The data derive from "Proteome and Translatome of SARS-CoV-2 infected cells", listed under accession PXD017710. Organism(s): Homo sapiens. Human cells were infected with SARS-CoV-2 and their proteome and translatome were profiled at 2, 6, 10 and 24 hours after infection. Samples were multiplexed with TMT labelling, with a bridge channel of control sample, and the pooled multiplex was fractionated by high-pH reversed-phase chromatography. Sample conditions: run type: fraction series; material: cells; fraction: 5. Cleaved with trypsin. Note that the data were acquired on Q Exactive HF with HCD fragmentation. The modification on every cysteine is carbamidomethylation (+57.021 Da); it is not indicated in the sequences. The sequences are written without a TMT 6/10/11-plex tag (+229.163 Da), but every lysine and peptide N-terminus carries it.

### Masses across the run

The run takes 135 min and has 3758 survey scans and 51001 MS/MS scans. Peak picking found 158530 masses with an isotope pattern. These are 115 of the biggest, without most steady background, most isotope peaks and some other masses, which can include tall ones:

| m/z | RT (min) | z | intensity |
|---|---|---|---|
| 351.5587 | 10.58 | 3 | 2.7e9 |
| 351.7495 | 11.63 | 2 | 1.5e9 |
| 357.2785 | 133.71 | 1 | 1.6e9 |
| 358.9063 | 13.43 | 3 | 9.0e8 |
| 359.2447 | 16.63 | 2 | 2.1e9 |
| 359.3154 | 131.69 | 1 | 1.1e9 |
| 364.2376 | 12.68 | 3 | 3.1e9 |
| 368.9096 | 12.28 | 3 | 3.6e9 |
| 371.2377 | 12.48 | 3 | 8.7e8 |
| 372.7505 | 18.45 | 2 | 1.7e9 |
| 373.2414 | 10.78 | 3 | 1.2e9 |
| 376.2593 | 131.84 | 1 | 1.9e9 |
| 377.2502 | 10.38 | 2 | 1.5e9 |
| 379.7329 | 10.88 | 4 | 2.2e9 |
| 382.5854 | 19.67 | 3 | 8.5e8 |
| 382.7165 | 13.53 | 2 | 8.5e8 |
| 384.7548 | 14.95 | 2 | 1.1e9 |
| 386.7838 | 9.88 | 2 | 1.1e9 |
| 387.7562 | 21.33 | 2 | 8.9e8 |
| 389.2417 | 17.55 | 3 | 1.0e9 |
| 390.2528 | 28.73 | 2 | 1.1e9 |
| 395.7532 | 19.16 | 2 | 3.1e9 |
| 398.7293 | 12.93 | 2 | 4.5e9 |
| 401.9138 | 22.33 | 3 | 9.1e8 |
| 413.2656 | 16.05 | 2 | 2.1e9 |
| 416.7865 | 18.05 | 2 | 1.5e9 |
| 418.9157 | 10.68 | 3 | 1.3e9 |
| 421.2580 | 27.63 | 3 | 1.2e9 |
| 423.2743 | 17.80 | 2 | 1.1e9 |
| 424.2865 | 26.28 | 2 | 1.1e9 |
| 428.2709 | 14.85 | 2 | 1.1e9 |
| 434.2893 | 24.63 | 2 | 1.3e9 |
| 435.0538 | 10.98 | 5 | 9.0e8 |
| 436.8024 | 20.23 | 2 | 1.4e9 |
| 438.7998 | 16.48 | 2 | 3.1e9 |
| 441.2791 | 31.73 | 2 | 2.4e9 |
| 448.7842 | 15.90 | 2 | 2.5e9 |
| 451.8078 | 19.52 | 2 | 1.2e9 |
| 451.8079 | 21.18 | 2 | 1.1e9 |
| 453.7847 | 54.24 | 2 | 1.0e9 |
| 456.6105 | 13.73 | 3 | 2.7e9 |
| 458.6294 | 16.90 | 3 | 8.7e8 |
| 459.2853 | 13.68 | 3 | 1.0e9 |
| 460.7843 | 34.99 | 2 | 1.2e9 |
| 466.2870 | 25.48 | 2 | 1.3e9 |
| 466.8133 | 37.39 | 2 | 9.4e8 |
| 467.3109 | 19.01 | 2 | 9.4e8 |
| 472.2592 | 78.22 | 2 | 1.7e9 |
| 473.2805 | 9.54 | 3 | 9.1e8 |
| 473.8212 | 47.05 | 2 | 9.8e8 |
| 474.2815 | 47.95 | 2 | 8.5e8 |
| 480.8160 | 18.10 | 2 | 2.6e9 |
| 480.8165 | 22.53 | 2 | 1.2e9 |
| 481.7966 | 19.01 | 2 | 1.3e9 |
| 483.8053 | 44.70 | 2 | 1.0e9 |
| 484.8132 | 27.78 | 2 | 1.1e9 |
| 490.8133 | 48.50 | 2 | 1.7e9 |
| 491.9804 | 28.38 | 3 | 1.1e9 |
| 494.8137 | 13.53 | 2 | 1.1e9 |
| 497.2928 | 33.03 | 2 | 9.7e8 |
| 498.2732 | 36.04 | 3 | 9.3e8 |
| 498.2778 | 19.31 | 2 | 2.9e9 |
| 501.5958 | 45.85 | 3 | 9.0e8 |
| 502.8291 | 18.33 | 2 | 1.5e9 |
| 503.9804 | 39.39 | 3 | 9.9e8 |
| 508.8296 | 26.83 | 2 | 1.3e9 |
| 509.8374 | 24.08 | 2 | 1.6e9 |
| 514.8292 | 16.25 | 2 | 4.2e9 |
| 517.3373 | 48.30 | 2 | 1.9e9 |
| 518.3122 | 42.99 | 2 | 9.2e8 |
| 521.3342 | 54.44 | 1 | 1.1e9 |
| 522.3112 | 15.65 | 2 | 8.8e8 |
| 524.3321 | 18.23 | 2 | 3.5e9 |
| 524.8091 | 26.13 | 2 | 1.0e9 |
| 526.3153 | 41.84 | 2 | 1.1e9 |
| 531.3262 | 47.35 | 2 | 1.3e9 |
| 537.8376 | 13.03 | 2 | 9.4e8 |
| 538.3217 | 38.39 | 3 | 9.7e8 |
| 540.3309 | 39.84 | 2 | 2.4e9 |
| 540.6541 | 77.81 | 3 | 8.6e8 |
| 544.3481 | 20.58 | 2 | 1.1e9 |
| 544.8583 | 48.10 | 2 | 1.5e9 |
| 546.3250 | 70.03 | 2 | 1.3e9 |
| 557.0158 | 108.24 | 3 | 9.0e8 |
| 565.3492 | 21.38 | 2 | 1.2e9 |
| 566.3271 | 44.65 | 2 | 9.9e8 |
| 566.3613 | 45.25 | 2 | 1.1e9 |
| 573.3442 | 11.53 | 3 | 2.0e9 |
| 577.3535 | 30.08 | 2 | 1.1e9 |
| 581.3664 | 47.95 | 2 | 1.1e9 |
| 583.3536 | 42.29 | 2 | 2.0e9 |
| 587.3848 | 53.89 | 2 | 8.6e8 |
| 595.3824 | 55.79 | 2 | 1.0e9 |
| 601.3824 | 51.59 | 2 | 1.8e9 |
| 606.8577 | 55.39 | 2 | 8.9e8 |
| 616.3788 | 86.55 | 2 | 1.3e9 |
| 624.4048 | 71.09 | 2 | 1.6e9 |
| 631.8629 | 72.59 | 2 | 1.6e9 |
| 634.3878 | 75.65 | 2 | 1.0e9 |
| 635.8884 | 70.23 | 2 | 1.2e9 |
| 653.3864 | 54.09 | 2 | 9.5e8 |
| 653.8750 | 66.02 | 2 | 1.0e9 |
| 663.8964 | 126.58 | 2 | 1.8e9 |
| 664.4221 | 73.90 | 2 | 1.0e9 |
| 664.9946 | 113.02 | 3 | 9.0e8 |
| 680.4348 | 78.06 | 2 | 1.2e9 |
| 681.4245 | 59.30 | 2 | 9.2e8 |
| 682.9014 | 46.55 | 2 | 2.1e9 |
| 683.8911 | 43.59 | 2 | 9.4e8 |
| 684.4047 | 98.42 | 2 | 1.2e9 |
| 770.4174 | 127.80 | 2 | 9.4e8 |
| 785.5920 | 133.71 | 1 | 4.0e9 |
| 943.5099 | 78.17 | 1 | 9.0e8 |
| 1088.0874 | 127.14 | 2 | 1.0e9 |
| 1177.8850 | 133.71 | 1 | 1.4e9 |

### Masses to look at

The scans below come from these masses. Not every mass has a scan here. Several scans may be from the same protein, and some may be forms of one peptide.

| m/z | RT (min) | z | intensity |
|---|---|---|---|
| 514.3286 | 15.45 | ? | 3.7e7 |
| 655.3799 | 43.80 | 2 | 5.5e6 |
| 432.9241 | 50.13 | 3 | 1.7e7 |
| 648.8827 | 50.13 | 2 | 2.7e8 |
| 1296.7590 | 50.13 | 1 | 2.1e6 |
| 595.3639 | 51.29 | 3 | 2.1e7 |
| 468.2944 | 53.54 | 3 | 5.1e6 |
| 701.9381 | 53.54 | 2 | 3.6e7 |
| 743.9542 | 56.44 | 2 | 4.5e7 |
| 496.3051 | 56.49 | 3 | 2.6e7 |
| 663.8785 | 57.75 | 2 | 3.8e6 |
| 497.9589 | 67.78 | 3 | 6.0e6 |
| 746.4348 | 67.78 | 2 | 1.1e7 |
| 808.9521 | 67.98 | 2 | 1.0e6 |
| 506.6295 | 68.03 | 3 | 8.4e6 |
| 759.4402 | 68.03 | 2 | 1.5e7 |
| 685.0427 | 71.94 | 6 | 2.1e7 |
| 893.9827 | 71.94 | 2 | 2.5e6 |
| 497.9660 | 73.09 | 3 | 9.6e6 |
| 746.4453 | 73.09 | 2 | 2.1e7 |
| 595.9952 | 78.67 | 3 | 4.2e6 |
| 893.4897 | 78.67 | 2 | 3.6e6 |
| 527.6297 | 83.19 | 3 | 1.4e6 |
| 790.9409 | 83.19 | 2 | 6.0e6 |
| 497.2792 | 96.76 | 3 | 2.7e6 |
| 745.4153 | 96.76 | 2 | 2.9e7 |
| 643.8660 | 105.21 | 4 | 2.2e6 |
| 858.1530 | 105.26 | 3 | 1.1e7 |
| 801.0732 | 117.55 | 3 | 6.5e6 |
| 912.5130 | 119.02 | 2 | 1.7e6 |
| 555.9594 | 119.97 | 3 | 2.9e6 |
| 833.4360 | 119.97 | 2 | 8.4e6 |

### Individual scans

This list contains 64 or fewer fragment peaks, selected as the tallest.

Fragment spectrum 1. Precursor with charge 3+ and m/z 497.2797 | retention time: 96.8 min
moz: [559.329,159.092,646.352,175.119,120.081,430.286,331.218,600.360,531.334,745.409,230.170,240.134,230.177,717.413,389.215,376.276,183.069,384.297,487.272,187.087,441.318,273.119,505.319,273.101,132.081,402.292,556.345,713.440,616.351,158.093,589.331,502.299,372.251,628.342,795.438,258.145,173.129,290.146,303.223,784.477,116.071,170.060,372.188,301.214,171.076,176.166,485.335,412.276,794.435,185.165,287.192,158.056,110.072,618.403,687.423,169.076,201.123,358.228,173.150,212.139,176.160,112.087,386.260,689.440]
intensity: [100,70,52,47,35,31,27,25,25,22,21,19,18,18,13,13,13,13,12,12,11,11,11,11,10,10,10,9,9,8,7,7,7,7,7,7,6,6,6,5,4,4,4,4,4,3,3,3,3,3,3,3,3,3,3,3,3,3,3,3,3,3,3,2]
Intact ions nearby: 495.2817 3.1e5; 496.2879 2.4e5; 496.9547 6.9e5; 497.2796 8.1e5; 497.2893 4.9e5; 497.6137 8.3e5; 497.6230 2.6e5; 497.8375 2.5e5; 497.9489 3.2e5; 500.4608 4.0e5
Identified fragments: 175.119 -> y(1) +R | 290.146 -> y(2) +D | 389.215 -> y(3) +V | 502.299 -> y(4) +L | 589.331 -> y(5) +S | 646.352 -> y(6) +G | 331.218 -> b(1) +T | 430.286 -> b(2) +V | 559.329 -> b(3) +E | 745.409 -> b(4) +W | 158.093 -> y(1)-NH3 | 273.119 -> y(2)-NH3 | 372.188 -> y(3)-NH3 | 628.342 -> y(6)-H2O | 412.276 -> b(2)-H2O | 303.223 -> a(1) | 402.292 -> a(2) | 531.334 -> a(3) | 717.413 -> a(4) | 173.129 -> int(SL-CO) | 201.123 -> int(SL) | 240.134 -> int(GSL-H2O) | 258.145 -> int(GSL) | 112.087 -> R-NH3 immonium | 159.092 -> W immonium | 230.170 -> whole tag
Shortlist:
  TVEWVGSLVDR: very high, 99%

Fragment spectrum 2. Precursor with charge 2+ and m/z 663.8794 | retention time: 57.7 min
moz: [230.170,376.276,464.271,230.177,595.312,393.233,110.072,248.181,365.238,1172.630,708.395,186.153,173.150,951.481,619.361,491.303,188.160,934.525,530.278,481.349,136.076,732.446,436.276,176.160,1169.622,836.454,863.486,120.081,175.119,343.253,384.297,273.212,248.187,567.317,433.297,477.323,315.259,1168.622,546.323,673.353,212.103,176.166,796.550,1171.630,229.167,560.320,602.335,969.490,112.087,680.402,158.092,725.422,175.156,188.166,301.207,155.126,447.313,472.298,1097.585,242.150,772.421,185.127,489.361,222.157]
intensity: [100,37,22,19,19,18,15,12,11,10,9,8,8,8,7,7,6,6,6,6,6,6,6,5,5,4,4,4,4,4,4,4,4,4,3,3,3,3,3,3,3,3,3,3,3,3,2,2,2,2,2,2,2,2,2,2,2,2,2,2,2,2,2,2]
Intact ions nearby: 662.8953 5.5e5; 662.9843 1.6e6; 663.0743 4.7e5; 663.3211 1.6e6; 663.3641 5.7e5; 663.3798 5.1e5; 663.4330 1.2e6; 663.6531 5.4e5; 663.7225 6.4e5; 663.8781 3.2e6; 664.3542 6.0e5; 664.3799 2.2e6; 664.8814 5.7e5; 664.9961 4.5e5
Identified fragments: 376.276 -> y(1) +K | 491.303 -> y(2) +D | 619.361 -> y(3) +Q | 732.446 -> y(4) +L | 863.486 -> y(5) +M | 934.525 -> y(6) +A | 393.233 -> b(1) +Y | 464.271 -> b(2) +A | 595.312 -> b(3) +M | 708.395 -> b(4) +L | 836.454 -> b(5) +Q | 951.481 -> b(6) +D | 602.335 -> y(3)-NH3 | 365.238 -> a(1) | 436.276 -> a(2) | 567.317 -> a(3) | 680.402 -> a(4) | 136.076 -> Y immonium | 230.170 -> whole tag
Shortlist:
  YAMLQDK: very high, 99%

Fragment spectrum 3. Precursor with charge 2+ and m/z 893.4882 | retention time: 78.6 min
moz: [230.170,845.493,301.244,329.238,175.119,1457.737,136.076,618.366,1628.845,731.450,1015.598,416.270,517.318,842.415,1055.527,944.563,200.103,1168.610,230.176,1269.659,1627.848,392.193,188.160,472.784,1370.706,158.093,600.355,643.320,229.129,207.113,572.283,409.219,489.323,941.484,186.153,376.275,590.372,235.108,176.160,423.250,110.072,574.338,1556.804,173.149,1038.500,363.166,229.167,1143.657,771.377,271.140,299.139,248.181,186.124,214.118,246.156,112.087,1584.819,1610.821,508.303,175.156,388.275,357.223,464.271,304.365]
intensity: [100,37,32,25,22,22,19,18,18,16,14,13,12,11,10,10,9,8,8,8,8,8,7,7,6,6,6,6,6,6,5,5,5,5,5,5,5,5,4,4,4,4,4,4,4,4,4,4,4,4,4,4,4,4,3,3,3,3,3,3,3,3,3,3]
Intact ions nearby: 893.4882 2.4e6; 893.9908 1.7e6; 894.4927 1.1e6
Identified fragments: 175.119 -> y(1) +R | 246.156 -> y(2) +A | 409.219 -> y(3) +Y | 572.283 -> y(4) +Y | 643.320 -> y(5) +A | 771.377 -> y(6) +Q | 842.415 -> y(7) +A | 941.484 -> y(8) +V | 1055.527 -> y(9) +N | 1168.610 -> y(10) +L | 1269.659 -> y(11) +T | 1370.706 -> y(12) +T | 1457.737 -> y(13) +S | 329.238 -> b(1) +V | 416.270 -> b(2) +S | 517.318 -> b(3) +T | 618.366 -> b(4) +T | 731.450 -> b(5) +L | 845.493 -> b(6) +N | 944.563 -> b(7) +V | 1015.598 -> b(8) +A | 1143.657 -> b(9) +Q | 158.093 -> y(1)-NH3 | 229.129 -> y(2)-NH3 | 392.193 -> y(3)-NH3 | 1038.500 -> y(9)-NH3 | 600.355 -> b(4)-H2O | 301.244 -> a(1) | 388.275 -> a(2) | 489.323 -> a(3) | 590.372 -> a(4) | 186.124 -> int(NV-CO) | 200.103 -> int(AQ) | 207.113 -> int(AY-CO) | 214.118 -> int(NV) | 235.108 -> int(AY) | 271.140 -> int(AQA) | 363.166 -> int(QAY) | 112.087 -> R-NH3 immonium | 136.076 -> Y immonium | 230.170 -> whole tag
Shortlist:
  VSTTLNVAQAYYAR: very high, 99%

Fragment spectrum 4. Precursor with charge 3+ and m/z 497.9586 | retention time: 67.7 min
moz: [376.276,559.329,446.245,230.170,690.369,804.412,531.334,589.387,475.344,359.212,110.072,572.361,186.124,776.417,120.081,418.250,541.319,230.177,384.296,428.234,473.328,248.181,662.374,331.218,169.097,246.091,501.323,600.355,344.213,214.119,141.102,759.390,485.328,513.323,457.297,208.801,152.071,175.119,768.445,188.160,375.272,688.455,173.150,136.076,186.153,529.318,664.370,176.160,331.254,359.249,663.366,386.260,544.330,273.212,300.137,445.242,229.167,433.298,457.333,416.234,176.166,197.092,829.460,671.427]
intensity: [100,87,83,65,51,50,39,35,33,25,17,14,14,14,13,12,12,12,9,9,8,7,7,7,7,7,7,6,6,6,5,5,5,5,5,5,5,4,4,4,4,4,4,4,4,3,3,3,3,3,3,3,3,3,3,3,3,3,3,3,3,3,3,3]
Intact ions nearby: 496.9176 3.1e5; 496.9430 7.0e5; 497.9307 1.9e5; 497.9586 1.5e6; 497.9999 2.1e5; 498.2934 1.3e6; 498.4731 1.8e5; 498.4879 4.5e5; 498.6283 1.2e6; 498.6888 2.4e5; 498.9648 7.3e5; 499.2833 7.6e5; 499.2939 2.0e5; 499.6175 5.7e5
Identified fragments: 376.276 -> y(1) +K | 475.344 -> y(2) +V | 589.387 -> y(3) +N | 688.455 -> y(4) +V | 359.212 -> b(1) +E | 446.245 -> b(2) +S | 559.329 -> b(3) +I | 690.369 -> b(4) +M | 804.412 -> b(5) +N | 359.249 -> y(1)-NH3 | 457.333 -> y(2)-H2O | 572.361 -> y(3)-NH3 | 671.427 -> y(4)-NH3 | 428.234 -> b(2)-H2O | 541.319 -> b(3)-H2O | 331.218 -> a(1) | 418.250 -> a(2) | 531.334 -> a(3) | 662.374 -> a(4) | 776.417 -> a(5) | 186.124 -> int(NV-CO) | 214.119 -> int(NV) | 246.091 -> int(MN) | 230.170 -> whole tag
Shortlist:
  ESIMNVNVK: very high, 99%

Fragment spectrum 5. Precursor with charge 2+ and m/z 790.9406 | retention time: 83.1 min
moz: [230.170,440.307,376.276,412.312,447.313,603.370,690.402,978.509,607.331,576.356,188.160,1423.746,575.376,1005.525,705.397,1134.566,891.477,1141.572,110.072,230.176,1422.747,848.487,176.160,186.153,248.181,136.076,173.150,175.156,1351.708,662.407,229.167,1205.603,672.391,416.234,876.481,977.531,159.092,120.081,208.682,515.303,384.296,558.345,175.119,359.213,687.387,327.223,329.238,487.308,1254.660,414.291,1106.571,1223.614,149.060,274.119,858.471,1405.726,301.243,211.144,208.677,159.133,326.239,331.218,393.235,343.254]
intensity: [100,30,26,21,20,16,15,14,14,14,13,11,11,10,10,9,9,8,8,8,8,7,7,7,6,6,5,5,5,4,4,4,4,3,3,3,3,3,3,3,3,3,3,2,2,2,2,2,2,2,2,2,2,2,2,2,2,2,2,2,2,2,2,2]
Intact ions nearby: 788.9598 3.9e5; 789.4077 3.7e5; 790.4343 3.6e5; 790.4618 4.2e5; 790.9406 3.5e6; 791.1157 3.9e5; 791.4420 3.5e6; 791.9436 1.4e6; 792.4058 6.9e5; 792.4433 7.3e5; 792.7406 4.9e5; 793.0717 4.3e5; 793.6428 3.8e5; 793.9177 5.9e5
Identified fragments: 376.276 -> y(1) +K | 447.313 -> y(2) +A | 576.356 -> y(3) +E | 705.397 -> y(4) +E | 891.477 -> y(5) +W | 978.509 -> y(6) +S | 1141.572 -> y(7) +Y | 1254.660 -> y(8) +L | 327.223 -> b(1) +P | 440.307 -> b(2) +L | 603.370 -> b(3) +Y | 690.402 -> b(4) +S | 876.481 -> b(5) +W | 1005.525 -> b(6) +E | 1134.566 -> b(7) +E | 1205.603 -> b(8) +A | 558.345 -> y(3)-H2O | 687.387 -> y(4)-H2O | 672.391 -> b(4)-H2O | 858.471 -> b(5)-H2O | 412.312 -> a(2) | 575.376 -> a(3) | 662.407 -> a(4) | 848.487 -> a(5) | 977.531 -> a(6) | 1106.571 -> a(7) | 274.119 -> int(SW) | 136.076 -> Y immonium | 159.092 -> W immonium | 230.170 -> whole tag
Shortlist:
  PLYSWEEAK: very high, 99%

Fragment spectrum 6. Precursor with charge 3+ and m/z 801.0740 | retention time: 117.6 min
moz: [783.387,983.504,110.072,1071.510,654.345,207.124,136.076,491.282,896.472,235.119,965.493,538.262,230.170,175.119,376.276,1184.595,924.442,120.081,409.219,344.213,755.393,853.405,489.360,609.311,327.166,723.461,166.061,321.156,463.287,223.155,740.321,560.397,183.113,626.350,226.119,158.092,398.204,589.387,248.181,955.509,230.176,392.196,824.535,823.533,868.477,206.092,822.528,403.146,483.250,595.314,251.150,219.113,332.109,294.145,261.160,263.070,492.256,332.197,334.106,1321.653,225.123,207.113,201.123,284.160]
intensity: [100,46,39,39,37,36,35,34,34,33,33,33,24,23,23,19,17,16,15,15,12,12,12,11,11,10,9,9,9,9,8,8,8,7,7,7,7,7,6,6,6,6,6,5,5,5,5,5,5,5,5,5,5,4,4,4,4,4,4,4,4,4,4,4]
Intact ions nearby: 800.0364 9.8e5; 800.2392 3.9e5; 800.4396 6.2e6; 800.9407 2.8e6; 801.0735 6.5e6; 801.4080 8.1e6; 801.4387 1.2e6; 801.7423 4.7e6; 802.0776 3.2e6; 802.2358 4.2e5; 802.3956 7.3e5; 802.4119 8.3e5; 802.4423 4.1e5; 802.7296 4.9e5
Identified fragments: 175.119 -> y(1) +R | 409.219 -> y(3) +AY | 538.262 -> y(4) +E | 740.321 -> y(6) +SD | 853.405 -> y(7) +L | 924.442 -> y(8) +A | 1071.510 -> y(9) +F | 1184.595 -> y(10) +I | 1321.653 -> y(11) +H | 344.213 -> b(1) +N | 491.282 -> b(2) +F | 654.345 -> b(3) +Y | 783.387 -> b(4) +E | 896.472 -> b(5) +L | 983.504 -> b(6) +S | 609.311 -> b(8)++ +PH | 158.092 -> y(1)-NH3 | 321.156 -> y(2)-NH3 | 392.196 -> y(3)-NH3 | 965.493 -> b(6)-H2O | 463.287 -> a(2) | 626.350 -> a(3) | 755.393 -> a(4) | 868.477 -> a(5) | 955.509 -> a(6) | 183.113 -> int(LS-H2O) | 201.123 -> int(LS) | 207.124 -> int(PH-CO) | 219.113 -> int(FA) | 223.155 -> int(HI-CO) | 235.119 -> int(PH) | 251.150 -> int(HI) | 261.160 -> int(IF) | 332.109 -> int(SDE) | 332.197 -> int(IFA) | 403.146 -> int(SDEA) | 110.072 -> H immonium | 120.081 -> F immonium | 136.076 -> Y immonium | 230.170 -> whole tag
Shortlist:
  NFYELSPHIFALSDEAYR: very high, 99%

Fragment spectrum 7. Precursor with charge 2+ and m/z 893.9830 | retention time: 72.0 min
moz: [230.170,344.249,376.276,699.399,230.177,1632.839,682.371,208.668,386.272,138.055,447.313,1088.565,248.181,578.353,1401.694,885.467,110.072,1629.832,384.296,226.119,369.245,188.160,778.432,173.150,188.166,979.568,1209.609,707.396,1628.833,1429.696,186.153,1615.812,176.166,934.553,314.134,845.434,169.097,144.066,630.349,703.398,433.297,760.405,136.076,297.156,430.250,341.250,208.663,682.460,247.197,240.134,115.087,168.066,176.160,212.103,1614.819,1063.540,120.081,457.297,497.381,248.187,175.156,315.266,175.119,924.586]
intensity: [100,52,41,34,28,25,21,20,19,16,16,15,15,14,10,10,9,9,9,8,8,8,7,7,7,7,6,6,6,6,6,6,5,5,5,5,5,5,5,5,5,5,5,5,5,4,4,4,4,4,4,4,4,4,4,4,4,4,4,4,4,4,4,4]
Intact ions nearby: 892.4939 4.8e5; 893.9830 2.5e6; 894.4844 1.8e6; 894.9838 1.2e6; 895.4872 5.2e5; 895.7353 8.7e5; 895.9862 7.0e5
Identified fragments: 376.276 -> y(1) +K | 447.313 -> y(2) +A | 578.353 -> y(3) +M | 707.396 -> y(4) +E | 778.432 -> y(5) +A | 1088.565 -> y(7) +YF | 1401.694 -> y(10) +PTD | 386.272 -> b(1) +R | 699.399 -> b(4) +PTD | 1209.609 -> b(8) | 682.371 -> b(4)-NH3 | 845.434 -> b(5)-NH3 | 1063.540 -> b(7)-NH3 | 885.467 -> parent-NH3++ | 314.134 -> int(PTD) | 120.081 -> F immonium | 136.076 -> Y immonium | 230.170 -> whole tag
Shortlist:
  RPTDYFAEMAK: very high, 99%

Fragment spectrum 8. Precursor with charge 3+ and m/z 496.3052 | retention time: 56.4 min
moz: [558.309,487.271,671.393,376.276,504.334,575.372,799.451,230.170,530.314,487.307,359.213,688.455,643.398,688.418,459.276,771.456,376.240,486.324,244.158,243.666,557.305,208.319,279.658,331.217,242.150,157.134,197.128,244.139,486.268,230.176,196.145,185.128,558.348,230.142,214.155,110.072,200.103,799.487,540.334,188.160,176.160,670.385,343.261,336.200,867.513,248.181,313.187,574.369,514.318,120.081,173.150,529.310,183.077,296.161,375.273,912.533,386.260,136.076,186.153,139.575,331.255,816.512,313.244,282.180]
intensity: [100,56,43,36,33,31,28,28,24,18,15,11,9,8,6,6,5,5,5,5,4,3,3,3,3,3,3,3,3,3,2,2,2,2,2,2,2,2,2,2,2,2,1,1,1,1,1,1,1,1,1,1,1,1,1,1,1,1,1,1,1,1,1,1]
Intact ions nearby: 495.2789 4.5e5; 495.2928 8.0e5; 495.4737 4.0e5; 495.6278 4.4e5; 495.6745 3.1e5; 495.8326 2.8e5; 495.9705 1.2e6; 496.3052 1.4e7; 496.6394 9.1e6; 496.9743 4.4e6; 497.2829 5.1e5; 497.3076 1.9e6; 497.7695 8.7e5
Identified fragments: 376.276 -> y(1) +K | 504.334 -> y(2) +Q | 575.372 -> y(3) +A | 688.455 -> y(4) +L | 816.512 -> y(5) +Q | 359.213 -> b(1) +E | 487.271 -> b(2) +Q | 558.309 -> b(3) +A | 671.393 -> b(4) +L | 799.451 -> b(5) +Q | 912.533 -> b(6) +L | 486.324 -> y(2)-H2O | 487.307 -> y(2)-NH3 | 244.158 -> y(2)-NH3++ | 558.348 -> y(3)-NH3 | 799.487 -> y(5)-NH3 | 331.217 -> a(1) | 459.276 -> a(2) | 530.314 -> a(3) | 643.398 -> a(4) | 771.456 -> a(5) | 157.134 -> int(AL-CO) | 185.128 -> int(AL) | 200.103 -> int(QA) | 214.155 -> int(LQ-CO) | 242.150 -> int(LQ) | 313.187 -> int(QAL) | 230.170 -> whole tag
Shortlist:
  EQALQLAQK: very high, 99%

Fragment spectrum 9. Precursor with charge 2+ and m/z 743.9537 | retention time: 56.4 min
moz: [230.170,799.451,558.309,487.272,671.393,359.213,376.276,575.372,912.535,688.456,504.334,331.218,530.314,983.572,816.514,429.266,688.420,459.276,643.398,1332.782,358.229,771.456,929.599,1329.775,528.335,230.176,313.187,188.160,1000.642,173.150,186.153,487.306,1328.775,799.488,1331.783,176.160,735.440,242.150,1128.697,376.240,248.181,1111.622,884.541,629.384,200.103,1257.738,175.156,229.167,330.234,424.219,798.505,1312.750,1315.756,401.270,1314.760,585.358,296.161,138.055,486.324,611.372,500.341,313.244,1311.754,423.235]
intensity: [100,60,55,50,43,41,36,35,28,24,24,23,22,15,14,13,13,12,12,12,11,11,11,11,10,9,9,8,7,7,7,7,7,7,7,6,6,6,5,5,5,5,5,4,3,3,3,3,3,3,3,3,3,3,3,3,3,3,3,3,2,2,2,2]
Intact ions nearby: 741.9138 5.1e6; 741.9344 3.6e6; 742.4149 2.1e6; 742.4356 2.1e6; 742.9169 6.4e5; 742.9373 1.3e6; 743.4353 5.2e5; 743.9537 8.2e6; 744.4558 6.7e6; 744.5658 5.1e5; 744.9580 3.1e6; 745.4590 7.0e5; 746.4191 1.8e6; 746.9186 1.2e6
The same neutral mass as scan 8, in a different charge state and at about the same time. Shared peaks include scan 8's b(4), b(5), b(6), y(1), y(2), y(3), y(4) and y(5).
Identified fragments: 376.276 -> y(1) +K | 504.334 -> y(2) +Q | 575.372 -> y(3) +A | 688.456 -> y(4) +L | 816.514 -> y(5) +Q | 929.599 -> y(6) +L | 1000.642 -> y(7) +A | 1128.697 -> y(8) +Q | 359.213 -> b(1) +E | 487.272 -> b(2) +Q | 558.309 -> b(3) +A | 671.393 -> b(4) +L | 799.451 -> b(5) +Q | 912.535 -> b(6) +L | 983.572 -> b(7) +A | 1111.622 -> b(8) +Q | 486.324 -> y(2)-H2O | 487.306 -> y(2)-NH3 | 799.488 -> y(5)-NH3 | 331.218 -> a(1) | 459.276 -> a(2) | 530.314 -> a(3) | 643.398 -> a(4) | 771.456 -> a(5) | 884.541 -> a(6) | 735.440 -> parent-NH3++ | 200.103 -> int(QA) | 242.150 -> int(LQ) | 313.187 -> int(QAL) | 230.170 -> whole tag
Shortlist:
  EQALQLAQK: very high, 99%

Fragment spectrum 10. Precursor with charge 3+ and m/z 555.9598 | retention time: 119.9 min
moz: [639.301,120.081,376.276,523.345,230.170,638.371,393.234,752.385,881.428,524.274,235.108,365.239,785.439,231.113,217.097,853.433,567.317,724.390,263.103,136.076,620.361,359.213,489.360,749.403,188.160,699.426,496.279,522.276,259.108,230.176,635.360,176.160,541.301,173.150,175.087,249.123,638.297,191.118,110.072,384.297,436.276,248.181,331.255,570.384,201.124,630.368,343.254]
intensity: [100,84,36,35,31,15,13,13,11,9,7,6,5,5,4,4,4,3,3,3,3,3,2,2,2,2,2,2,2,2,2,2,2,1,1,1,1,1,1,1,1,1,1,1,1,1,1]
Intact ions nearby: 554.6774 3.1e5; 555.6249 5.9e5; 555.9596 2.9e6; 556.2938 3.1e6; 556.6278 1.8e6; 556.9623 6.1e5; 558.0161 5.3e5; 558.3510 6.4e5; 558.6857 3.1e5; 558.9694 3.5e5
Identified fragments: 376.276 -> y(1) +K | 523.345 -> y(2) +F | 638.371 -> y(3) +D | 785.439 -> y(4) +F | 393.234 -> b(1) +Y | 524.274 -> b(2) +M | 639.301 -> b(3) +D | 752.385 -> b(4) +I | 881.428 -> b(5) +E | 620.361 -> y(3)-H2O | 365.239 -> a(1) | 496.279 -> a(2) | 724.390 -> a(4) | 853.433 -> a(5) | 235.108 -> int(FD-CO) | 263.103 -> int(FD) | 120.081 -> F immonium | 136.076 -> Y immonium | 230.170 -> whole tag
Shortlist:
  YMDIEFDFK: very high, 99%

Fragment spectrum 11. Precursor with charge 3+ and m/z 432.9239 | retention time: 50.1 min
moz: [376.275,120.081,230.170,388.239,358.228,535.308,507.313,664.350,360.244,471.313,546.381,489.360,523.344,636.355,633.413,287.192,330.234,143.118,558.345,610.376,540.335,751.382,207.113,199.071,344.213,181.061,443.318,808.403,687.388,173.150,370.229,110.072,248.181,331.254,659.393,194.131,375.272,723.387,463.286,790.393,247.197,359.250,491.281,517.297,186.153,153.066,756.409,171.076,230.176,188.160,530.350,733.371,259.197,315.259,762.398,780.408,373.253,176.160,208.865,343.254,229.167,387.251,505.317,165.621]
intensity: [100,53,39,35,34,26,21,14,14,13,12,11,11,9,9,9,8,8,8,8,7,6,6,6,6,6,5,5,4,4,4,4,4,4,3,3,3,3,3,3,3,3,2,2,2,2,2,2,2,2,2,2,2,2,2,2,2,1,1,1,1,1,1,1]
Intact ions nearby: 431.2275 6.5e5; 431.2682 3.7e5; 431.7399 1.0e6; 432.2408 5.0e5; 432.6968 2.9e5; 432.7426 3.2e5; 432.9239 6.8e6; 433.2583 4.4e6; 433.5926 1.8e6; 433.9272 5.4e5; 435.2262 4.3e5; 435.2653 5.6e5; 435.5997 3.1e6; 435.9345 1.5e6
Identified fragments: 376.275 -> y(1) +K | 489.360 -> y(2) +L | 546.381 -> y(3) +G | 633.413 -> y(4) +S | 287.192 -> b(1) +G | 388.239 -> b(2) +T | 535.308 -> b(3) +F | 664.350 -> b(4) +E | 751.382 -> b(5) +S | 808.403 -> b(6) +G | 359.250 -> y(1)-NH3 | 370.229 -> b(2)-H2O | 517.297 -> b(3)-H2O | 733.371 -> b(5)-H2O | 790.393 -> b(6)-H2O | 259.197 -> a(1) | 360.244 -> a(2) | 507.313 -> a(3) | 636.355 -> a(4) | 723.387 -> a(5) | 780.408 -> a(6) | 120.081 -> F immonium | 230.170 -> whole tag
Shortlist:
  GTFESGLK: very high, 99%

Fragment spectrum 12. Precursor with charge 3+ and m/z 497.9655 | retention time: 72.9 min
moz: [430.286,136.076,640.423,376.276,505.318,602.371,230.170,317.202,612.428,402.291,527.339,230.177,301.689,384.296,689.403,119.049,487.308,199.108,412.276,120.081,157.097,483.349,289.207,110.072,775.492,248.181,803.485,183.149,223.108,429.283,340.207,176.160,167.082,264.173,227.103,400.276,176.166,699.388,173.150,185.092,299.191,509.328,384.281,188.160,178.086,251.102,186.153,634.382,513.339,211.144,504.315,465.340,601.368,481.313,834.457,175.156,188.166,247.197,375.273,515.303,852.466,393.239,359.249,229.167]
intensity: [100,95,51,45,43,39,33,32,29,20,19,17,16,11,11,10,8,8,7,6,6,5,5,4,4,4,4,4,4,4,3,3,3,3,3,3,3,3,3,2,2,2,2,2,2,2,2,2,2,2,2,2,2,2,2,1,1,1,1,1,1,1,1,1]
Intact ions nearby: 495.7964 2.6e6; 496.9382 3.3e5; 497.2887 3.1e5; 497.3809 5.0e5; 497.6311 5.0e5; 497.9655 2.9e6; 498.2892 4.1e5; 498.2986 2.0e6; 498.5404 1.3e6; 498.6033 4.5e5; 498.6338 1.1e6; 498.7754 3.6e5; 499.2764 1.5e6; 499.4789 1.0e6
Identified fragments: 376.276 -> y(1) +K | 505.318 -> y(2) +E | 602.371 -> y(3) +P | 301.689 -> y(3)++ | 689.403 -> y(4) +S | 852.466 -> y(5) +Y | 317.202 -> b(1) +S | 430.286 -> b(2) +L | 527.339 -> b(3) +P | 640.423 -> b(4) +I | 803.485 -> b(5) +Y | 359.249 -> y(1)-NH3 | 487.308 -> y(2)-H2O | 834.457 -> y(5)-H2O | 412.276 -> b(2)-H2O | 509.328 -> b(3)-H2O | 289.207 -> a(1) | 402.291 -> a(2) | 612.428 -> a(4) | 775.492 -> a(5) | 157.097 -> int(SP-CO) | 167.082 -> int(SP-H2O) | 183.149 -> int(LP-CO) | 185.092 -> int(SP) | 199.108 -> int(PE-CO) | 211.144 -> int(LP) | 223.108 -> int(YS-CO) | 227.103 -> int(PE) | 251.102 -> int(YS) | 136.076 -> Y immonium | 230.170 -> whole tag
Shortlist:
  SLPIYSPEK: very high, 99%

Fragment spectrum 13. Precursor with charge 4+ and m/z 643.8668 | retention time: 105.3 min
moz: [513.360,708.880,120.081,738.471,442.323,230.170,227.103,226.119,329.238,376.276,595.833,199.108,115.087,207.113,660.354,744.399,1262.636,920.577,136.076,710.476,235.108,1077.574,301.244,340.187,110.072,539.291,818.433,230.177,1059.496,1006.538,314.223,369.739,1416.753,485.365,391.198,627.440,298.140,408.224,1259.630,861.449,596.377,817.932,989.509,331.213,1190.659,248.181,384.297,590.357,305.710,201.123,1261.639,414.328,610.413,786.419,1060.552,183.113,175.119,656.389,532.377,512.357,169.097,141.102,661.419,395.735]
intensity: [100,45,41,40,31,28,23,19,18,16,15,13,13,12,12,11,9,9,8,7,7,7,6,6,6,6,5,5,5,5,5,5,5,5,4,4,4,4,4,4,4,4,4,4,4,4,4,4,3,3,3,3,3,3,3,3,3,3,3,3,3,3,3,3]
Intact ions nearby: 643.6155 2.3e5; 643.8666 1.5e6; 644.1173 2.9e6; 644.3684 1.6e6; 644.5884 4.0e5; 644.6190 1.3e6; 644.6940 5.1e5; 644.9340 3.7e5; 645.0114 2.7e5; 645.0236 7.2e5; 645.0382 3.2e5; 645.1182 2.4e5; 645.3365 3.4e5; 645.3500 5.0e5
Identified fragments: 376.276 -> y(1) +K | 532.377 -> y(2) +R | 661.419 -> y(3) +E | 331.213 -> y(3)++ | 395.735 -> y(4)++ +E | 1006.538 -> y(6) +SE | 1077.574 -> y(7) +A | 539.291 -> y(7)++ | 1190.659 -> y(8) +I | 595.833 -> y(8)++ | 660.354 -> y(9)++ +E | 1416.753 -> y(10) +P | 708.880 -> y(10)++ | 744.399 -> y(11)++ +A | 817.932 -> y(12)++ +F | 861.449 -> y(13)++ +S | 329.238 -> b(1) +V | 442.323 -> b(2) +L | 513.360 -> b(3) +A | 610.413 -> b(4) +P | 738.471 -> b(5) +Q | 989.509 -> y(6)-NH3 | 1060.552 -> y(7)-NH3 | 920.577 -> b(7)-H2O | 301.244 -> a(1) | 414.328 -> a(2) | 485.365 -> a(3) | 710.476 -> a(5) | 141.102 -> int(AP-CO) | 169.097 -> int(AP) | 183.113 -> int(IS-H2O) | 199.108 -> int(PE-CO) | 201.123 -> int(IS) | 207.113 -> int(SF-CO) | 226.119 -> int(PQ) | 227.103 -> int(PE) | 235.108 -> int(SF) | 298.140 -> int(APE) | 340.187 -> int(PEI) | 120.081 -> F immonium | 230.170 -> whole tag | 818.433 -> y(12)++ isotope
Shortlist:
  VLAPQISFAPEIASEEERK: very high, 99%

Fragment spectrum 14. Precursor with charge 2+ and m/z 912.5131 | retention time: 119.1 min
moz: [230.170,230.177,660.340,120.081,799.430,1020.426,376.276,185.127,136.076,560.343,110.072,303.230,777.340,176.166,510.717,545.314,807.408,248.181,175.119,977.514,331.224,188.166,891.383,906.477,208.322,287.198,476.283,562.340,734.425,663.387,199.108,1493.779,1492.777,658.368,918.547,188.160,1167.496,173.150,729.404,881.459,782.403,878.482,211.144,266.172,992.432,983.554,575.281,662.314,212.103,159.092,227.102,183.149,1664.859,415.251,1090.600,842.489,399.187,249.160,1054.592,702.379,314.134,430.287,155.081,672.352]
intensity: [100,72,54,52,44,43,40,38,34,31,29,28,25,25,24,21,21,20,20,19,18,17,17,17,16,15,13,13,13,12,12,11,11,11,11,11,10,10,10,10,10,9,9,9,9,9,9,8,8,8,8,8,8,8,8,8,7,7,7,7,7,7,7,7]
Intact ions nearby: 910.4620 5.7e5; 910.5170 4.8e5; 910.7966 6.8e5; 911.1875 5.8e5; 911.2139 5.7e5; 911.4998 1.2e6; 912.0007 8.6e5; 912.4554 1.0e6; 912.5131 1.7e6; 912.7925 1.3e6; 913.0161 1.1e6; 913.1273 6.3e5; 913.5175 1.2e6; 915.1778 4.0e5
Identified fragments: 376.276 -> y(1) +K | 562.340 -> y(3) +GE | 663.387 -> y(4) +T | 734.425 -> y(5) +A | 918.547 -> y(7) +AL | 430.287 -> b(2) +TV | 545.314 -> b(3) +D | 660.340 -> b(4) +N(+0.98) | 807.408 -> b(5) +F | 906.477 -> b(6) +V | 977.514 -> b(7) +A | 1090.600 -> b(8) +L | 415.251 -> y(6)-H2O++ | 878.482 -> a(6) | 120.081 -> F immonium | 230.170 -> whole tag
Shortlist:
  TVDN(+0.98)FVALATGEK: very high, 99%

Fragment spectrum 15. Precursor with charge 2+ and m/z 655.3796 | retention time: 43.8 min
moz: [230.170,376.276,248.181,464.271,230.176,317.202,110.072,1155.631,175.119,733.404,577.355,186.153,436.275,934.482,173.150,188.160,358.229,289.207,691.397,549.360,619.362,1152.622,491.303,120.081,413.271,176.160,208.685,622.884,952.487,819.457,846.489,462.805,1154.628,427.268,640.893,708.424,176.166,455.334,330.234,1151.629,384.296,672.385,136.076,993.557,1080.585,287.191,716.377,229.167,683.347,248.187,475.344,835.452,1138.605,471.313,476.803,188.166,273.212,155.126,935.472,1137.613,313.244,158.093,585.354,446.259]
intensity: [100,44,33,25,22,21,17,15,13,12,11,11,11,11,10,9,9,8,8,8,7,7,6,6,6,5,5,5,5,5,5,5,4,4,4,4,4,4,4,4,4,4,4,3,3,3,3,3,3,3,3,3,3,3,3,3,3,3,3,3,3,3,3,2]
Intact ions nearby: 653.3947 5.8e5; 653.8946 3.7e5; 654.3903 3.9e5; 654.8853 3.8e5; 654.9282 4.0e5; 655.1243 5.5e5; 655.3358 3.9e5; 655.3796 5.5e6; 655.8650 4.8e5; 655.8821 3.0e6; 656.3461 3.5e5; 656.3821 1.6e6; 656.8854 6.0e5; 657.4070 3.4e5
Identified fragments: 376.276 -> y(1) +K | 491.303 -> y(2) +D | 619.362 -> y(3) +Q | 733.404 -> y(4) +N | 846.489 -> y(5) +I | 993.557 -> y(6) +F | 317.202 -> b(1) +S | 464.271 -> b(2) +F | 577.355 -> b(3) +I | 691.397 -> b(4) +N | 819.457 -> b(5) +Q | 934.482 -> b(6) +D | 716.377 -> y(4)-NH3 | 446.259 -> b(2)-H2O | 289.207 -> a(1) | 436.275 -> a(2) | 549.360 -> a(3) | 120.081 -> F immonium | 230.170 -> whole tag
Shortlist:
  SFINQDK: very high, 99%

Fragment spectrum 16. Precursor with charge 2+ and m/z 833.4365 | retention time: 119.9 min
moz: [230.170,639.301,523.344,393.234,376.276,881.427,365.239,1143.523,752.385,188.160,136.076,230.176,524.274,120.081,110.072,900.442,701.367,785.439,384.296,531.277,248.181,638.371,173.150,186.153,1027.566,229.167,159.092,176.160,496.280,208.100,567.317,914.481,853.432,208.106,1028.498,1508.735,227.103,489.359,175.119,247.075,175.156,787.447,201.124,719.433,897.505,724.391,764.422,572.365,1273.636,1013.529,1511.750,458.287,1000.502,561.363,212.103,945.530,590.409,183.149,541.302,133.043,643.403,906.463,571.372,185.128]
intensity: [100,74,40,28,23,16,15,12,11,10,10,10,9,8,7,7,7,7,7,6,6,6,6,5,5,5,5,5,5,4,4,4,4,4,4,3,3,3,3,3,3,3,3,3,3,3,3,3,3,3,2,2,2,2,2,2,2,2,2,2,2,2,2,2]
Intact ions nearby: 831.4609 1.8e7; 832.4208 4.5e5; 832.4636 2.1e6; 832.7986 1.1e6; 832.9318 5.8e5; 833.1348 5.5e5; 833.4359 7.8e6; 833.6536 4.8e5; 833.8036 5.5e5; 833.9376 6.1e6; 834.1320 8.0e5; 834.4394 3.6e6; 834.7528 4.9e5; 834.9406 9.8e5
The same neutral mass as scan 10, in a different charge state and at about the same time. Recurring here: scan 10's b(2), b(3), b(4), b(5), y(1), y(2), y(3) and y(4).
Identified fragments: 376.276 -> y(1) +K | 523.344 -> y(2) +F | 638.371 -> y(3) +D | 785.439 -> y(4) +F | 914.481 -> y(5) +E | 1027.566 -> y(6) +I | 1273.636 -> y(8) +MD | 393.234 -> b(1) +Y | 524.274 -> b(2) +M | 639.301 -> b(3) +D | 752.385 -> b(4) +I | 881.427 -> b(5) +E | 1028.498 -> b(6) +F | 1143.523 -> b(7) +D | 365.239 -> a(1) | 496.280 -> a(2) | 724.391 -> a(4) | 853.432 -> a(5) | 1000.502 -> a(6) | 247.075 -> int(MD) | 120.081 -> F immonium | 136.076 -> Y immonium | 230.170 -> whole tag
Shortlist:
  YMDIEFDFK: very high, 99%

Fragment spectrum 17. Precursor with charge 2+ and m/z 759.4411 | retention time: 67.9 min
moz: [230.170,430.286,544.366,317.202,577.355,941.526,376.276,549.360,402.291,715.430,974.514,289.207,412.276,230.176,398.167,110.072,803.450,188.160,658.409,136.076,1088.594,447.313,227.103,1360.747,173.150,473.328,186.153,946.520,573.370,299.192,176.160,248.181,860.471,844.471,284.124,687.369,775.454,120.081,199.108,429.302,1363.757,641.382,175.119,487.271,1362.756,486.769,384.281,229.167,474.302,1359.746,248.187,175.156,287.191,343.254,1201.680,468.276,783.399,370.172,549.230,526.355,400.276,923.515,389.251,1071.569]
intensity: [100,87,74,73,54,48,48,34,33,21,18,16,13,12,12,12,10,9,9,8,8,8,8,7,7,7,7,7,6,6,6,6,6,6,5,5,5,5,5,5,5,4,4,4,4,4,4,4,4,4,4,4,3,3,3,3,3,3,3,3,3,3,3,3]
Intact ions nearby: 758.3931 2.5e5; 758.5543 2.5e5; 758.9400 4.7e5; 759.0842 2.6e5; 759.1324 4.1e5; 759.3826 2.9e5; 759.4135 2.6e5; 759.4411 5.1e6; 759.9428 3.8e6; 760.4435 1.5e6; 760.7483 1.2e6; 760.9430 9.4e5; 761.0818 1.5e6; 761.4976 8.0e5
Identified fragments: 376.276 -> y(1) +K | 447.313 -> y(2) +A | 544.366 -> y(3) +P | 658.409 -> y(4) +N | 715.430 -> y(5) +G | 844.471 -> y(6) +E | 941.526 -> y(7) +P | 1088.594 -> y(8) +F | 1201.680 -> y(9) +L | 317.202 -> b(1) +S | 430.286 -> b(2) +L | 577.355 -> b(3) +F | 803.450 -> b(5) +PE | 860.471 -> b(6) +G | 974.514 -> b(7) +N | 1071.569 -> b(8) +P | 429.302 -> y(2)-H2O | 526.355 -> y(3)-H2O | 641.382 -> y(4)-NH3 | 923.515 -> y(7)-H2O | 412.276 -> b(2)-H2O | 289.207 -> a(1) | 402.291 -> a(2) | 549.360 -> a(3) | 775.454 -> a(5) | 946.520 -> a(7) | 199.108 -> int(PE-CO) | 227.103 -> int(PE) | 284.124 -> int(PEG) | 398.167 -> int(PEGN) | 120.081 -> F immonium | 230.170 -> whole tag
Shortlist:
  SLFPEGNPAK: very high, 99%

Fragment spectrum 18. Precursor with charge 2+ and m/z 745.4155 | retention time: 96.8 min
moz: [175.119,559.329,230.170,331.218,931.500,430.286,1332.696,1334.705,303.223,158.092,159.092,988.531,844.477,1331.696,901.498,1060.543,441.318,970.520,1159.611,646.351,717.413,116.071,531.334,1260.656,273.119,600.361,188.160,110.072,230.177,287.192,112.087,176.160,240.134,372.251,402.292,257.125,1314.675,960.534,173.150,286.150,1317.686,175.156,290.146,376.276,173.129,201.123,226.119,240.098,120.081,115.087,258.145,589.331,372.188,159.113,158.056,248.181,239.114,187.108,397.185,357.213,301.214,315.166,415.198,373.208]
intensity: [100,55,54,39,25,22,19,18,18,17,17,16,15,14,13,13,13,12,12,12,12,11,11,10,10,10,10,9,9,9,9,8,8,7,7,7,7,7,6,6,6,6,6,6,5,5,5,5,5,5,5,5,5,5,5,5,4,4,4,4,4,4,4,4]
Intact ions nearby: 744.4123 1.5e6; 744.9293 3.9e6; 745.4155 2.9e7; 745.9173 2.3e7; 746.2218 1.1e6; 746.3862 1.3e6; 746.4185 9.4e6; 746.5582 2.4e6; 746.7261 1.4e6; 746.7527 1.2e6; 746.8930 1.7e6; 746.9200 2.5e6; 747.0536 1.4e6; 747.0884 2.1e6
Same neutral mass as scan 1, at another charge and at about the same time. The peaks in common include scan 1's b(1), b(2), b(3), y(1), y(2), y(5) and y(6).
Identified fragments: 175.119 -> y(1) +R | 290.146 -> y(2) +D | 589.331 -> y(5) +SLV | 646.351 -> y(6) +G | 931.500 -> y(8) +WV | 1060.543 -> y(9) +E | 1159.611 -> y(10) +V | 331.218 -> b(1) +T | 430.286 -> b(2) +V | 559.329 -> b(3) +E | 844.477 -> b(5) +WV | 901.498 -> b(6) +G | 988.531 -> b(7) +S | 158.092 -> y(1)-NH3 | 273.119 -> y(2)-NH3 | 372.188 -> y(3)-NH3 | 315.166 -> y(6)-NH3++ | 970.520 -> b(7)-H2O | 303.223 -> a(1) | 402.292 -> a(2) | 531.334 -> a(3) | 960.534 -> a(7) | 173.129 -> int(SL-CO) | 201.123 -> int(SL) | 240.134 -> int(GSL-H2O) | 258.145 -> int(GSL) | 357.213 -> int(VGSL) | 397.185 -> int(VEW-H2O) | 415.198 -> int(VEW) | 112.087 -> R-NH3 immonium | 159.092 -> W immonium | 230.170 -> whole tag
Shortlist:
  TVEWVGSLVDR: very high, 99%

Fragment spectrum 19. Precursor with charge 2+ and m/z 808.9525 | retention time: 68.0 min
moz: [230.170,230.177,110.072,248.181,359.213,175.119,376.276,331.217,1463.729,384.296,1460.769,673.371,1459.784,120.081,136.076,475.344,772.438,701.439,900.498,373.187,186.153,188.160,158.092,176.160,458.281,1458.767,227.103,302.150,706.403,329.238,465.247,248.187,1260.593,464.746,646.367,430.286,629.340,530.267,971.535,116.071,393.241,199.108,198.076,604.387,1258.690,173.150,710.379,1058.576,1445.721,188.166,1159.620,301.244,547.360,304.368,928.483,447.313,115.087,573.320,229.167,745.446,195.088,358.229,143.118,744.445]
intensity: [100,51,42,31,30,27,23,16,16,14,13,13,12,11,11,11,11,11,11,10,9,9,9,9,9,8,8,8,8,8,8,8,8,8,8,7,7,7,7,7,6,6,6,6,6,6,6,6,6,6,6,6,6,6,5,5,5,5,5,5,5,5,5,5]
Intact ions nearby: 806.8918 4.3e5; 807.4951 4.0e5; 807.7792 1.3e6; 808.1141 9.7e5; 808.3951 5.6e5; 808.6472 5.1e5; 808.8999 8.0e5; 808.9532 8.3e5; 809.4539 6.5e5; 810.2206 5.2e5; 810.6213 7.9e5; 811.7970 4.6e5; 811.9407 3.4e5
Identified fragments: 175.119 -> y(1) +R | 646.367 -> y(6) | 1058.576 -> y(11) | 1159.620 -> y(12) +T | 1258.690 -> y(13) +V | 359.213 -> b(1) +E | 458.281 -> b(2) +V | 673.371 -> b(5) +TGG | 772.438 -> b(6) +V | 900.498 -> b(7) +Q | 971.535 -> b(8) +A | 158.092 -> y(1)-NH3 | 629.340 -> y(6)-NH3 | 331.217 -> a(1) | 430.286 -> a(2) | 744.445 -> a(6) | 302.150 -> int(PFG) | 373.187 -> int(APFG) | 120.081 -> F immonium | 230.170 -> whole tag
Shortlist:
  EVTGGVQAPFGAVR: very high, 99%

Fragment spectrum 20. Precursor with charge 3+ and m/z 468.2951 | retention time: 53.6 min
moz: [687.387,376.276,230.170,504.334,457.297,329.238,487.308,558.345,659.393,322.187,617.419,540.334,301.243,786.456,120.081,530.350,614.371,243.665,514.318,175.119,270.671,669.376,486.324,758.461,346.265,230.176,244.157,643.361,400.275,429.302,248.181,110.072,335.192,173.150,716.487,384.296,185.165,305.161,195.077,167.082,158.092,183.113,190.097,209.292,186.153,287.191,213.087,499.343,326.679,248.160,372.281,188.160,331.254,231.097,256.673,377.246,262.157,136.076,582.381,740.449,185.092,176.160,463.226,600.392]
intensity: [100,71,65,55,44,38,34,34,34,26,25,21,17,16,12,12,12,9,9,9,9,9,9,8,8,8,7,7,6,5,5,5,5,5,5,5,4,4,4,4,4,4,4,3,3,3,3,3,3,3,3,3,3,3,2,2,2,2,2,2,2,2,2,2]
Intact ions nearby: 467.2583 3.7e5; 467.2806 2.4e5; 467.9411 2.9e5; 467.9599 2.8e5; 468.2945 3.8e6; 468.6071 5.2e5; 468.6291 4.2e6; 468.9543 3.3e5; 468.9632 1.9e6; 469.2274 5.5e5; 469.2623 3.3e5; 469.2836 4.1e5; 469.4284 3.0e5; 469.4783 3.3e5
Identified fragments: 376.276 -> y(1) +K | 504.334 -> y(2) +Q | 617.419 -> y(3) +L | 716.487 -> y(4) +V | 329.238 -> b(1) +V | 457.297 -> b(2) +Q | 558.345 -> b(3) +T | 687.387 -> b(4) +E | 786.456 -> b(5) +V | 486.324 -> y(2)-H2O | 487.308 -> y(2)-NH3 | 244.157 -> y(2)-NH3++ | 600.392 -> y(3)-NH3 | 540.334 -> b(3)-H2O | 669.376 -> b(4)-H2O | 301.243 -> a(1) | 429.302 -> a(2) | 530.350 -> a(3) | 659.393 -> a(4) | 758.461 -> a(5) | 213.087 -> int(TE-H2O) | 231.097 -> int(TE) | 230.170 -> whole tag
Shortlist:
  VQTEVLQK: very high, 99%

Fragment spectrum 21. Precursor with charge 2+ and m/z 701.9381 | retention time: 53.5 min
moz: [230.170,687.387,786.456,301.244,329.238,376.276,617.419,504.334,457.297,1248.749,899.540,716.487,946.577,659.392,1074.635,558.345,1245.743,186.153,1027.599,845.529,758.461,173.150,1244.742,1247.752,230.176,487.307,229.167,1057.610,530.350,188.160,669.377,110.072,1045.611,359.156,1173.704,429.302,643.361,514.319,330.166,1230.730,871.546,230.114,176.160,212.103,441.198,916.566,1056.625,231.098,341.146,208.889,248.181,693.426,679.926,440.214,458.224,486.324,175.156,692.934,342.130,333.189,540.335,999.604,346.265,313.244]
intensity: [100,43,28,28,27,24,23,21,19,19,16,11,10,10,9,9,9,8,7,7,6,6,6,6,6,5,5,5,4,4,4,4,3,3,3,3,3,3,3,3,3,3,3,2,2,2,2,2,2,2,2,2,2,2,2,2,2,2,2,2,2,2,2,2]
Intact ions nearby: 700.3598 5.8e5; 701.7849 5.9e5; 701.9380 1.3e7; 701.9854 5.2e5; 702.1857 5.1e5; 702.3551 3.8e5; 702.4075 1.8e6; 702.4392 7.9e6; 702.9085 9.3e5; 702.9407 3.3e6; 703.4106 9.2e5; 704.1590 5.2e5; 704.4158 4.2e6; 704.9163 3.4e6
Same neutral mass as scan 20, in a different charge state and at about the same time. Shared peaks include scan 20's b(2), b(3), b(4), b(5), y(1), y(2), y(3) and y(4).
Identified fragments: 376.276 -> y(1) +K | 504.334 -> y(2) +Q | 617.419 -> y(3) +L | 716.487 -> y(4) +V | 845.529 -> y(5) +E | 946.577 -> y(6) +T | 1074.635 -> y(7) +Q | 329.238 -> b(1) +V | 457.297 -> b(2) +Q | 558.345 -> b(3) +T | 687.387 -> b(4) +E | 786.456 -> b(5) +V | 899.540 -> b(6) +L | 1027.599 -> b(7) +Q | 486.324 -> y(2)-H2O | 487.307 -> y(2)-NH3 | 1056.625 -> y(7)-H2O | 1057.610 -> y(7)-NH3 | 540.335 -> b(3)-H2O | 669.377 -> b(4)-H2O | 301.244 -> a(1) | 429.302 -> a(2) | 530.350 -> a(3) | 659.392 -> a(4) | 758.461 -> a(5) | 871.546 -> a(6) | 999.604 -> a(7) | 692.934 -> parent-H2O++ | 693.426 -> parent-NH3++ | 212.103 -> int(QT-H2O) | 230.114 -> int(QT) | 231.098 -> int(TE) | 330.166 -> int(TEV) | 341.146 -> int(QTE-H2O) | 359.156 -> int(QTE) | 458.224 -> int(QTEV) | 230.170 -> whole tag
Shortlist:
  VQTEVLQK: very high, 99%

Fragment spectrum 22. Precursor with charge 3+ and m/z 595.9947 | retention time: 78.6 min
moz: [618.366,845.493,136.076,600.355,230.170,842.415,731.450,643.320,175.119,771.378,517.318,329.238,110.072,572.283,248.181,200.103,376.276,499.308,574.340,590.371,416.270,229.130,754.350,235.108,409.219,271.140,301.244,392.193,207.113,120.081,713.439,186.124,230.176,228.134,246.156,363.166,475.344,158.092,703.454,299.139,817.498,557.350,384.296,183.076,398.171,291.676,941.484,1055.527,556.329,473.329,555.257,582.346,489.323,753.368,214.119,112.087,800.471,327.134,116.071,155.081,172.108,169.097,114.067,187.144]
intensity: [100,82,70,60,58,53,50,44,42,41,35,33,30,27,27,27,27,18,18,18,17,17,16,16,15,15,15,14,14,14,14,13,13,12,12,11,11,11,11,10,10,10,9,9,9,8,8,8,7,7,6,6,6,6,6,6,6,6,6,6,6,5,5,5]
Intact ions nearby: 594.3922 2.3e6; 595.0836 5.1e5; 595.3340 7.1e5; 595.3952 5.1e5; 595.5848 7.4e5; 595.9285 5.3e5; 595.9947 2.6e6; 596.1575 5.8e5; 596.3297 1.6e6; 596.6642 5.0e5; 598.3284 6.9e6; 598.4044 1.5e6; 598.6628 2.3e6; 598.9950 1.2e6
Same neutral mass as scan 3, in a different charge state and at about the same time. Recurring here: that scan's y(2), y(3), y(4), y(5), y(6), y(7), y(8) and y(9).
Identified fragments: 175.119 -> y(1) +R | 246.156 -> y(2) +A | 409.219 -> y(3) +Y | 572.283 -> y(4) +Y | 643.320 -> y(5) +A | 771.378 -> y(6) +Q | 842.415 -> y(7) +A | 941.484 -> y(8) +V | 1055.527 -> y(9) +N | 329.238 -> b(1) +V | 416.270 -> b(2) +S | 517.318 -> b(3) +T | 618.366 -> b(4) +T | 731.450 -> b(5) +L | 845.493 -> b(6) +N | 158.092 -> y(1)-NH3 | 229.130 -> y(2)-NH3 | 392.193 -> y(3)-NH3 | 555.257 -> y(4)-NH3 | 754.350 -> y(6)-NH3 | 499.308 -> b(3)-H2O | 600.355 -> b(4)-H2O | 713.439 -> b(5)-H2O | 301.244 -> a(1) | 489.323 -> a(3) | 590.371 -> a(4) | 703.454 -> a(5) | 817.498 -> a(6) | 172.108 -> int(AQ-CO) | 186.124 -> int(NV-CO) | 200.103 -> int(AQ) | 207.113 -> int(AY-CO) | 214.119 -> int(NV) | 228.134 -> int(LN) | 235.108 -> int(AY) | 271.140 -> int(AQA) | 299.139 -> int(YY-CO) | 327.134 -> int(YY) | 363.166 -> int(QAY) | 398.171 -> int(AYY) | 112.087 -> R-NH3 immonium | 136.076 -> Y immonium | 230.170 -> whole tag
Shortlist:
  VSTTLNVAQAYYAR: very high, 99%

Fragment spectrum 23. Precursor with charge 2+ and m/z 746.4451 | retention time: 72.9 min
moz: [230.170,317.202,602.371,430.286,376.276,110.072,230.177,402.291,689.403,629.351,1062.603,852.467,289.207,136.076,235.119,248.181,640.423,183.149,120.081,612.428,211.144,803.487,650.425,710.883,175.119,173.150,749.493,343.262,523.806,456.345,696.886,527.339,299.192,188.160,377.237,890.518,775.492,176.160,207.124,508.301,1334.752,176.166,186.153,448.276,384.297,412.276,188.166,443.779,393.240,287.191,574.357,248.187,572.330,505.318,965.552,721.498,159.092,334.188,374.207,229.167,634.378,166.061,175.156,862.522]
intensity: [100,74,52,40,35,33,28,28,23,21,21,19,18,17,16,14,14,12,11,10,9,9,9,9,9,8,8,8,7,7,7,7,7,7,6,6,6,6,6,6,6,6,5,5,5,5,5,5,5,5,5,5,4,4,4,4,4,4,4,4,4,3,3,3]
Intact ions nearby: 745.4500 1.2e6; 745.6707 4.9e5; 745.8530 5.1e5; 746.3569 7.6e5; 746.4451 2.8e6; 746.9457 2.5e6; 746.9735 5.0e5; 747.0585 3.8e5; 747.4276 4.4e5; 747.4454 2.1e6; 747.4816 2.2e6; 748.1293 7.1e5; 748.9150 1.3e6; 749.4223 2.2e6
Same neutral mass as scan 12, in a different charge state and at about the same time. Recurring here: that scan's b(3), b(4), b(5), y(1), y(2), y(3), y(4) and y(5).
Identified fragments: 376.276 -> y(1) +K | 505.318 -> y(2) +E | 602.371 -> y(3) +P | 689.403 -> y(4) +S | 852.467 -> y(5) +Y | 965.552 -> y(6) +I | 1062.603 -> y(7) +P | 317.202 -> b(1) +S | 430.286 -> b(2) +L | 527.339 -> b(3) +P | 640.423 -> b(4) +I | 803.487 -> b(5) +Y | 890.518 -> b(6) +S | 412.276 -> b(2)-H2O | 289.207 -> a(1) | 402.291 -> a(2) | 612.428 -> a(4) | 775.492 -> a(5) | 862.522 -> a(6) | 183.149 -> int(LP-CO) | 211.144 -> int(LP) | 374.207 -> int(PIY) | 136.076 -> Y immonium | 230.170 -> whole tag
Shortlist:
  SLPIYSPEK: very high, 99%

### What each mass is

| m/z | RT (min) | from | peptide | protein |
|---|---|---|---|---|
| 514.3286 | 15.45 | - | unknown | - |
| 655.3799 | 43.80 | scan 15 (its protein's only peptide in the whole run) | SFINQDK | CDC37L1 (rests on one peptide) |
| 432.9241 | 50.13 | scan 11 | GTFESGLK | SUCLA2 |
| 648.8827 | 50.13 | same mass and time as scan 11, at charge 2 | GTFESGLK | SUCLA2 |
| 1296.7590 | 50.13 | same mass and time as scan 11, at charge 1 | GTFESGLK | SUCLA2 |
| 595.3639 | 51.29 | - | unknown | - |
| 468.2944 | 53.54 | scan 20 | VQTEVLQK | EBNA1BP2 |
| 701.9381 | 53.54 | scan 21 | VQTEVLQK | EBNA1BP2 |
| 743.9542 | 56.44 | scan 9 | EQALQLAQK | SUCLA2 |
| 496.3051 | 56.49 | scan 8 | EQALQLAQK | SUCLA2 |
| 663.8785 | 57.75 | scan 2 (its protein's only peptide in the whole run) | YAMLQDK | DAXX (rests on one peptide) |
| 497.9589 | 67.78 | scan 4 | ESIMNVNVK | HSD3B1 (or a close relative) |
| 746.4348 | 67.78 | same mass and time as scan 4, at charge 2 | ESIMNVNVK | HSD3B1 (or a close relative) |
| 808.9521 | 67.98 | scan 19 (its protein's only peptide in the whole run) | EVTGGVQAPFGAVR | DCDC2 (rests on one peptide) |
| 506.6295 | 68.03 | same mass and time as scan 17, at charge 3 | SLFPEGNPAK | MYO1B |
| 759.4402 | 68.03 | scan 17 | SLFPEGNPAK | MYO1B |
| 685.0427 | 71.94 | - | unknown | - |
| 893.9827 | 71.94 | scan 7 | RPTDYFAEMAK | EBNA1BP2 |
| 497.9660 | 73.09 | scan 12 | SLPIYSPEK | MYO1B |
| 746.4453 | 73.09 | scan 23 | SLPIYSPEK | MYO1B |
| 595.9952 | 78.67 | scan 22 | VSTTLNVAQAYYAR | MYO1B |
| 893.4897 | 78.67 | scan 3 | VSTTLNVAQAYYAR | MYO1B |
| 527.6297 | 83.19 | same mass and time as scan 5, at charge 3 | PLYSWEEAK | HSD3B1 (or a close relative) |
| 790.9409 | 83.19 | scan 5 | PLYSWEEAK | HSD3B1 (or a close relative) |
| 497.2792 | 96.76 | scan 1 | TVEWVGSLVDR | HSD3B1 (or a close relative) |
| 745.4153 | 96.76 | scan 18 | TVEWVGSLVDR | HSD3B1 (or a close relative) |
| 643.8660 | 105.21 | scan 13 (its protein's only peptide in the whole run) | VLAPQISFAPEIASEEERK | NQO2 (rests on one peptide) |
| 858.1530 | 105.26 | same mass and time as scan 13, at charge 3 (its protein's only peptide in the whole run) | VLAPQISFAPEIASEEERK | NQO2 (rests on one peptide) |
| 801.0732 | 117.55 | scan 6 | NFYELSPHIFALSDEAYR | MYO1B |
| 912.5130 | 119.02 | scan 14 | TVDN(+0.98)FVALATGEK | PPIB |
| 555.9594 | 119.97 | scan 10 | YMDIEFDFK | MYO1B (or a close relative) |
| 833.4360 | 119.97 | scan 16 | YMDIEFDFK | MYO1B (or a close relative) |

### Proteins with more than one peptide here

- Scans 1, 4, 5 and 18: 3 peptides of 3 beta-hydroxysteroid dehydrogenase/Delta 5-->4-isomerase type 1 (HSD3B1, P14060). These scans cover residues 95-103, 342-350 and 353-363 of its 373 residues. Each could also come from a close relative.
- Scans 3, 6, 10, 12, 16, 17, 22 and 23: 5 peptides of Unconventional myosin-Ib (MYO1B, O43795). These scans cover residues 60-68, 76-93, 169-177, 336-349 and 552-561 of its 1136 residues. 1 of the peptides could also come from a close relative.
- Scans 7, 20 and 21: 2 peptides of Probable rRNA-processing protein EBP2 (EBNA1BP2, Q99848). These scans cover residues 132-142 and 180-187 of its 306 residues.
- Scans 8, 9 and 11: 2 peptides of Succinate--CoA ligase [ADP-forming] subunit beta, mitochondrial (SUCLA2, Q9P2R7). These scans cover residues 109-116 and 217-225 of its 463 residues.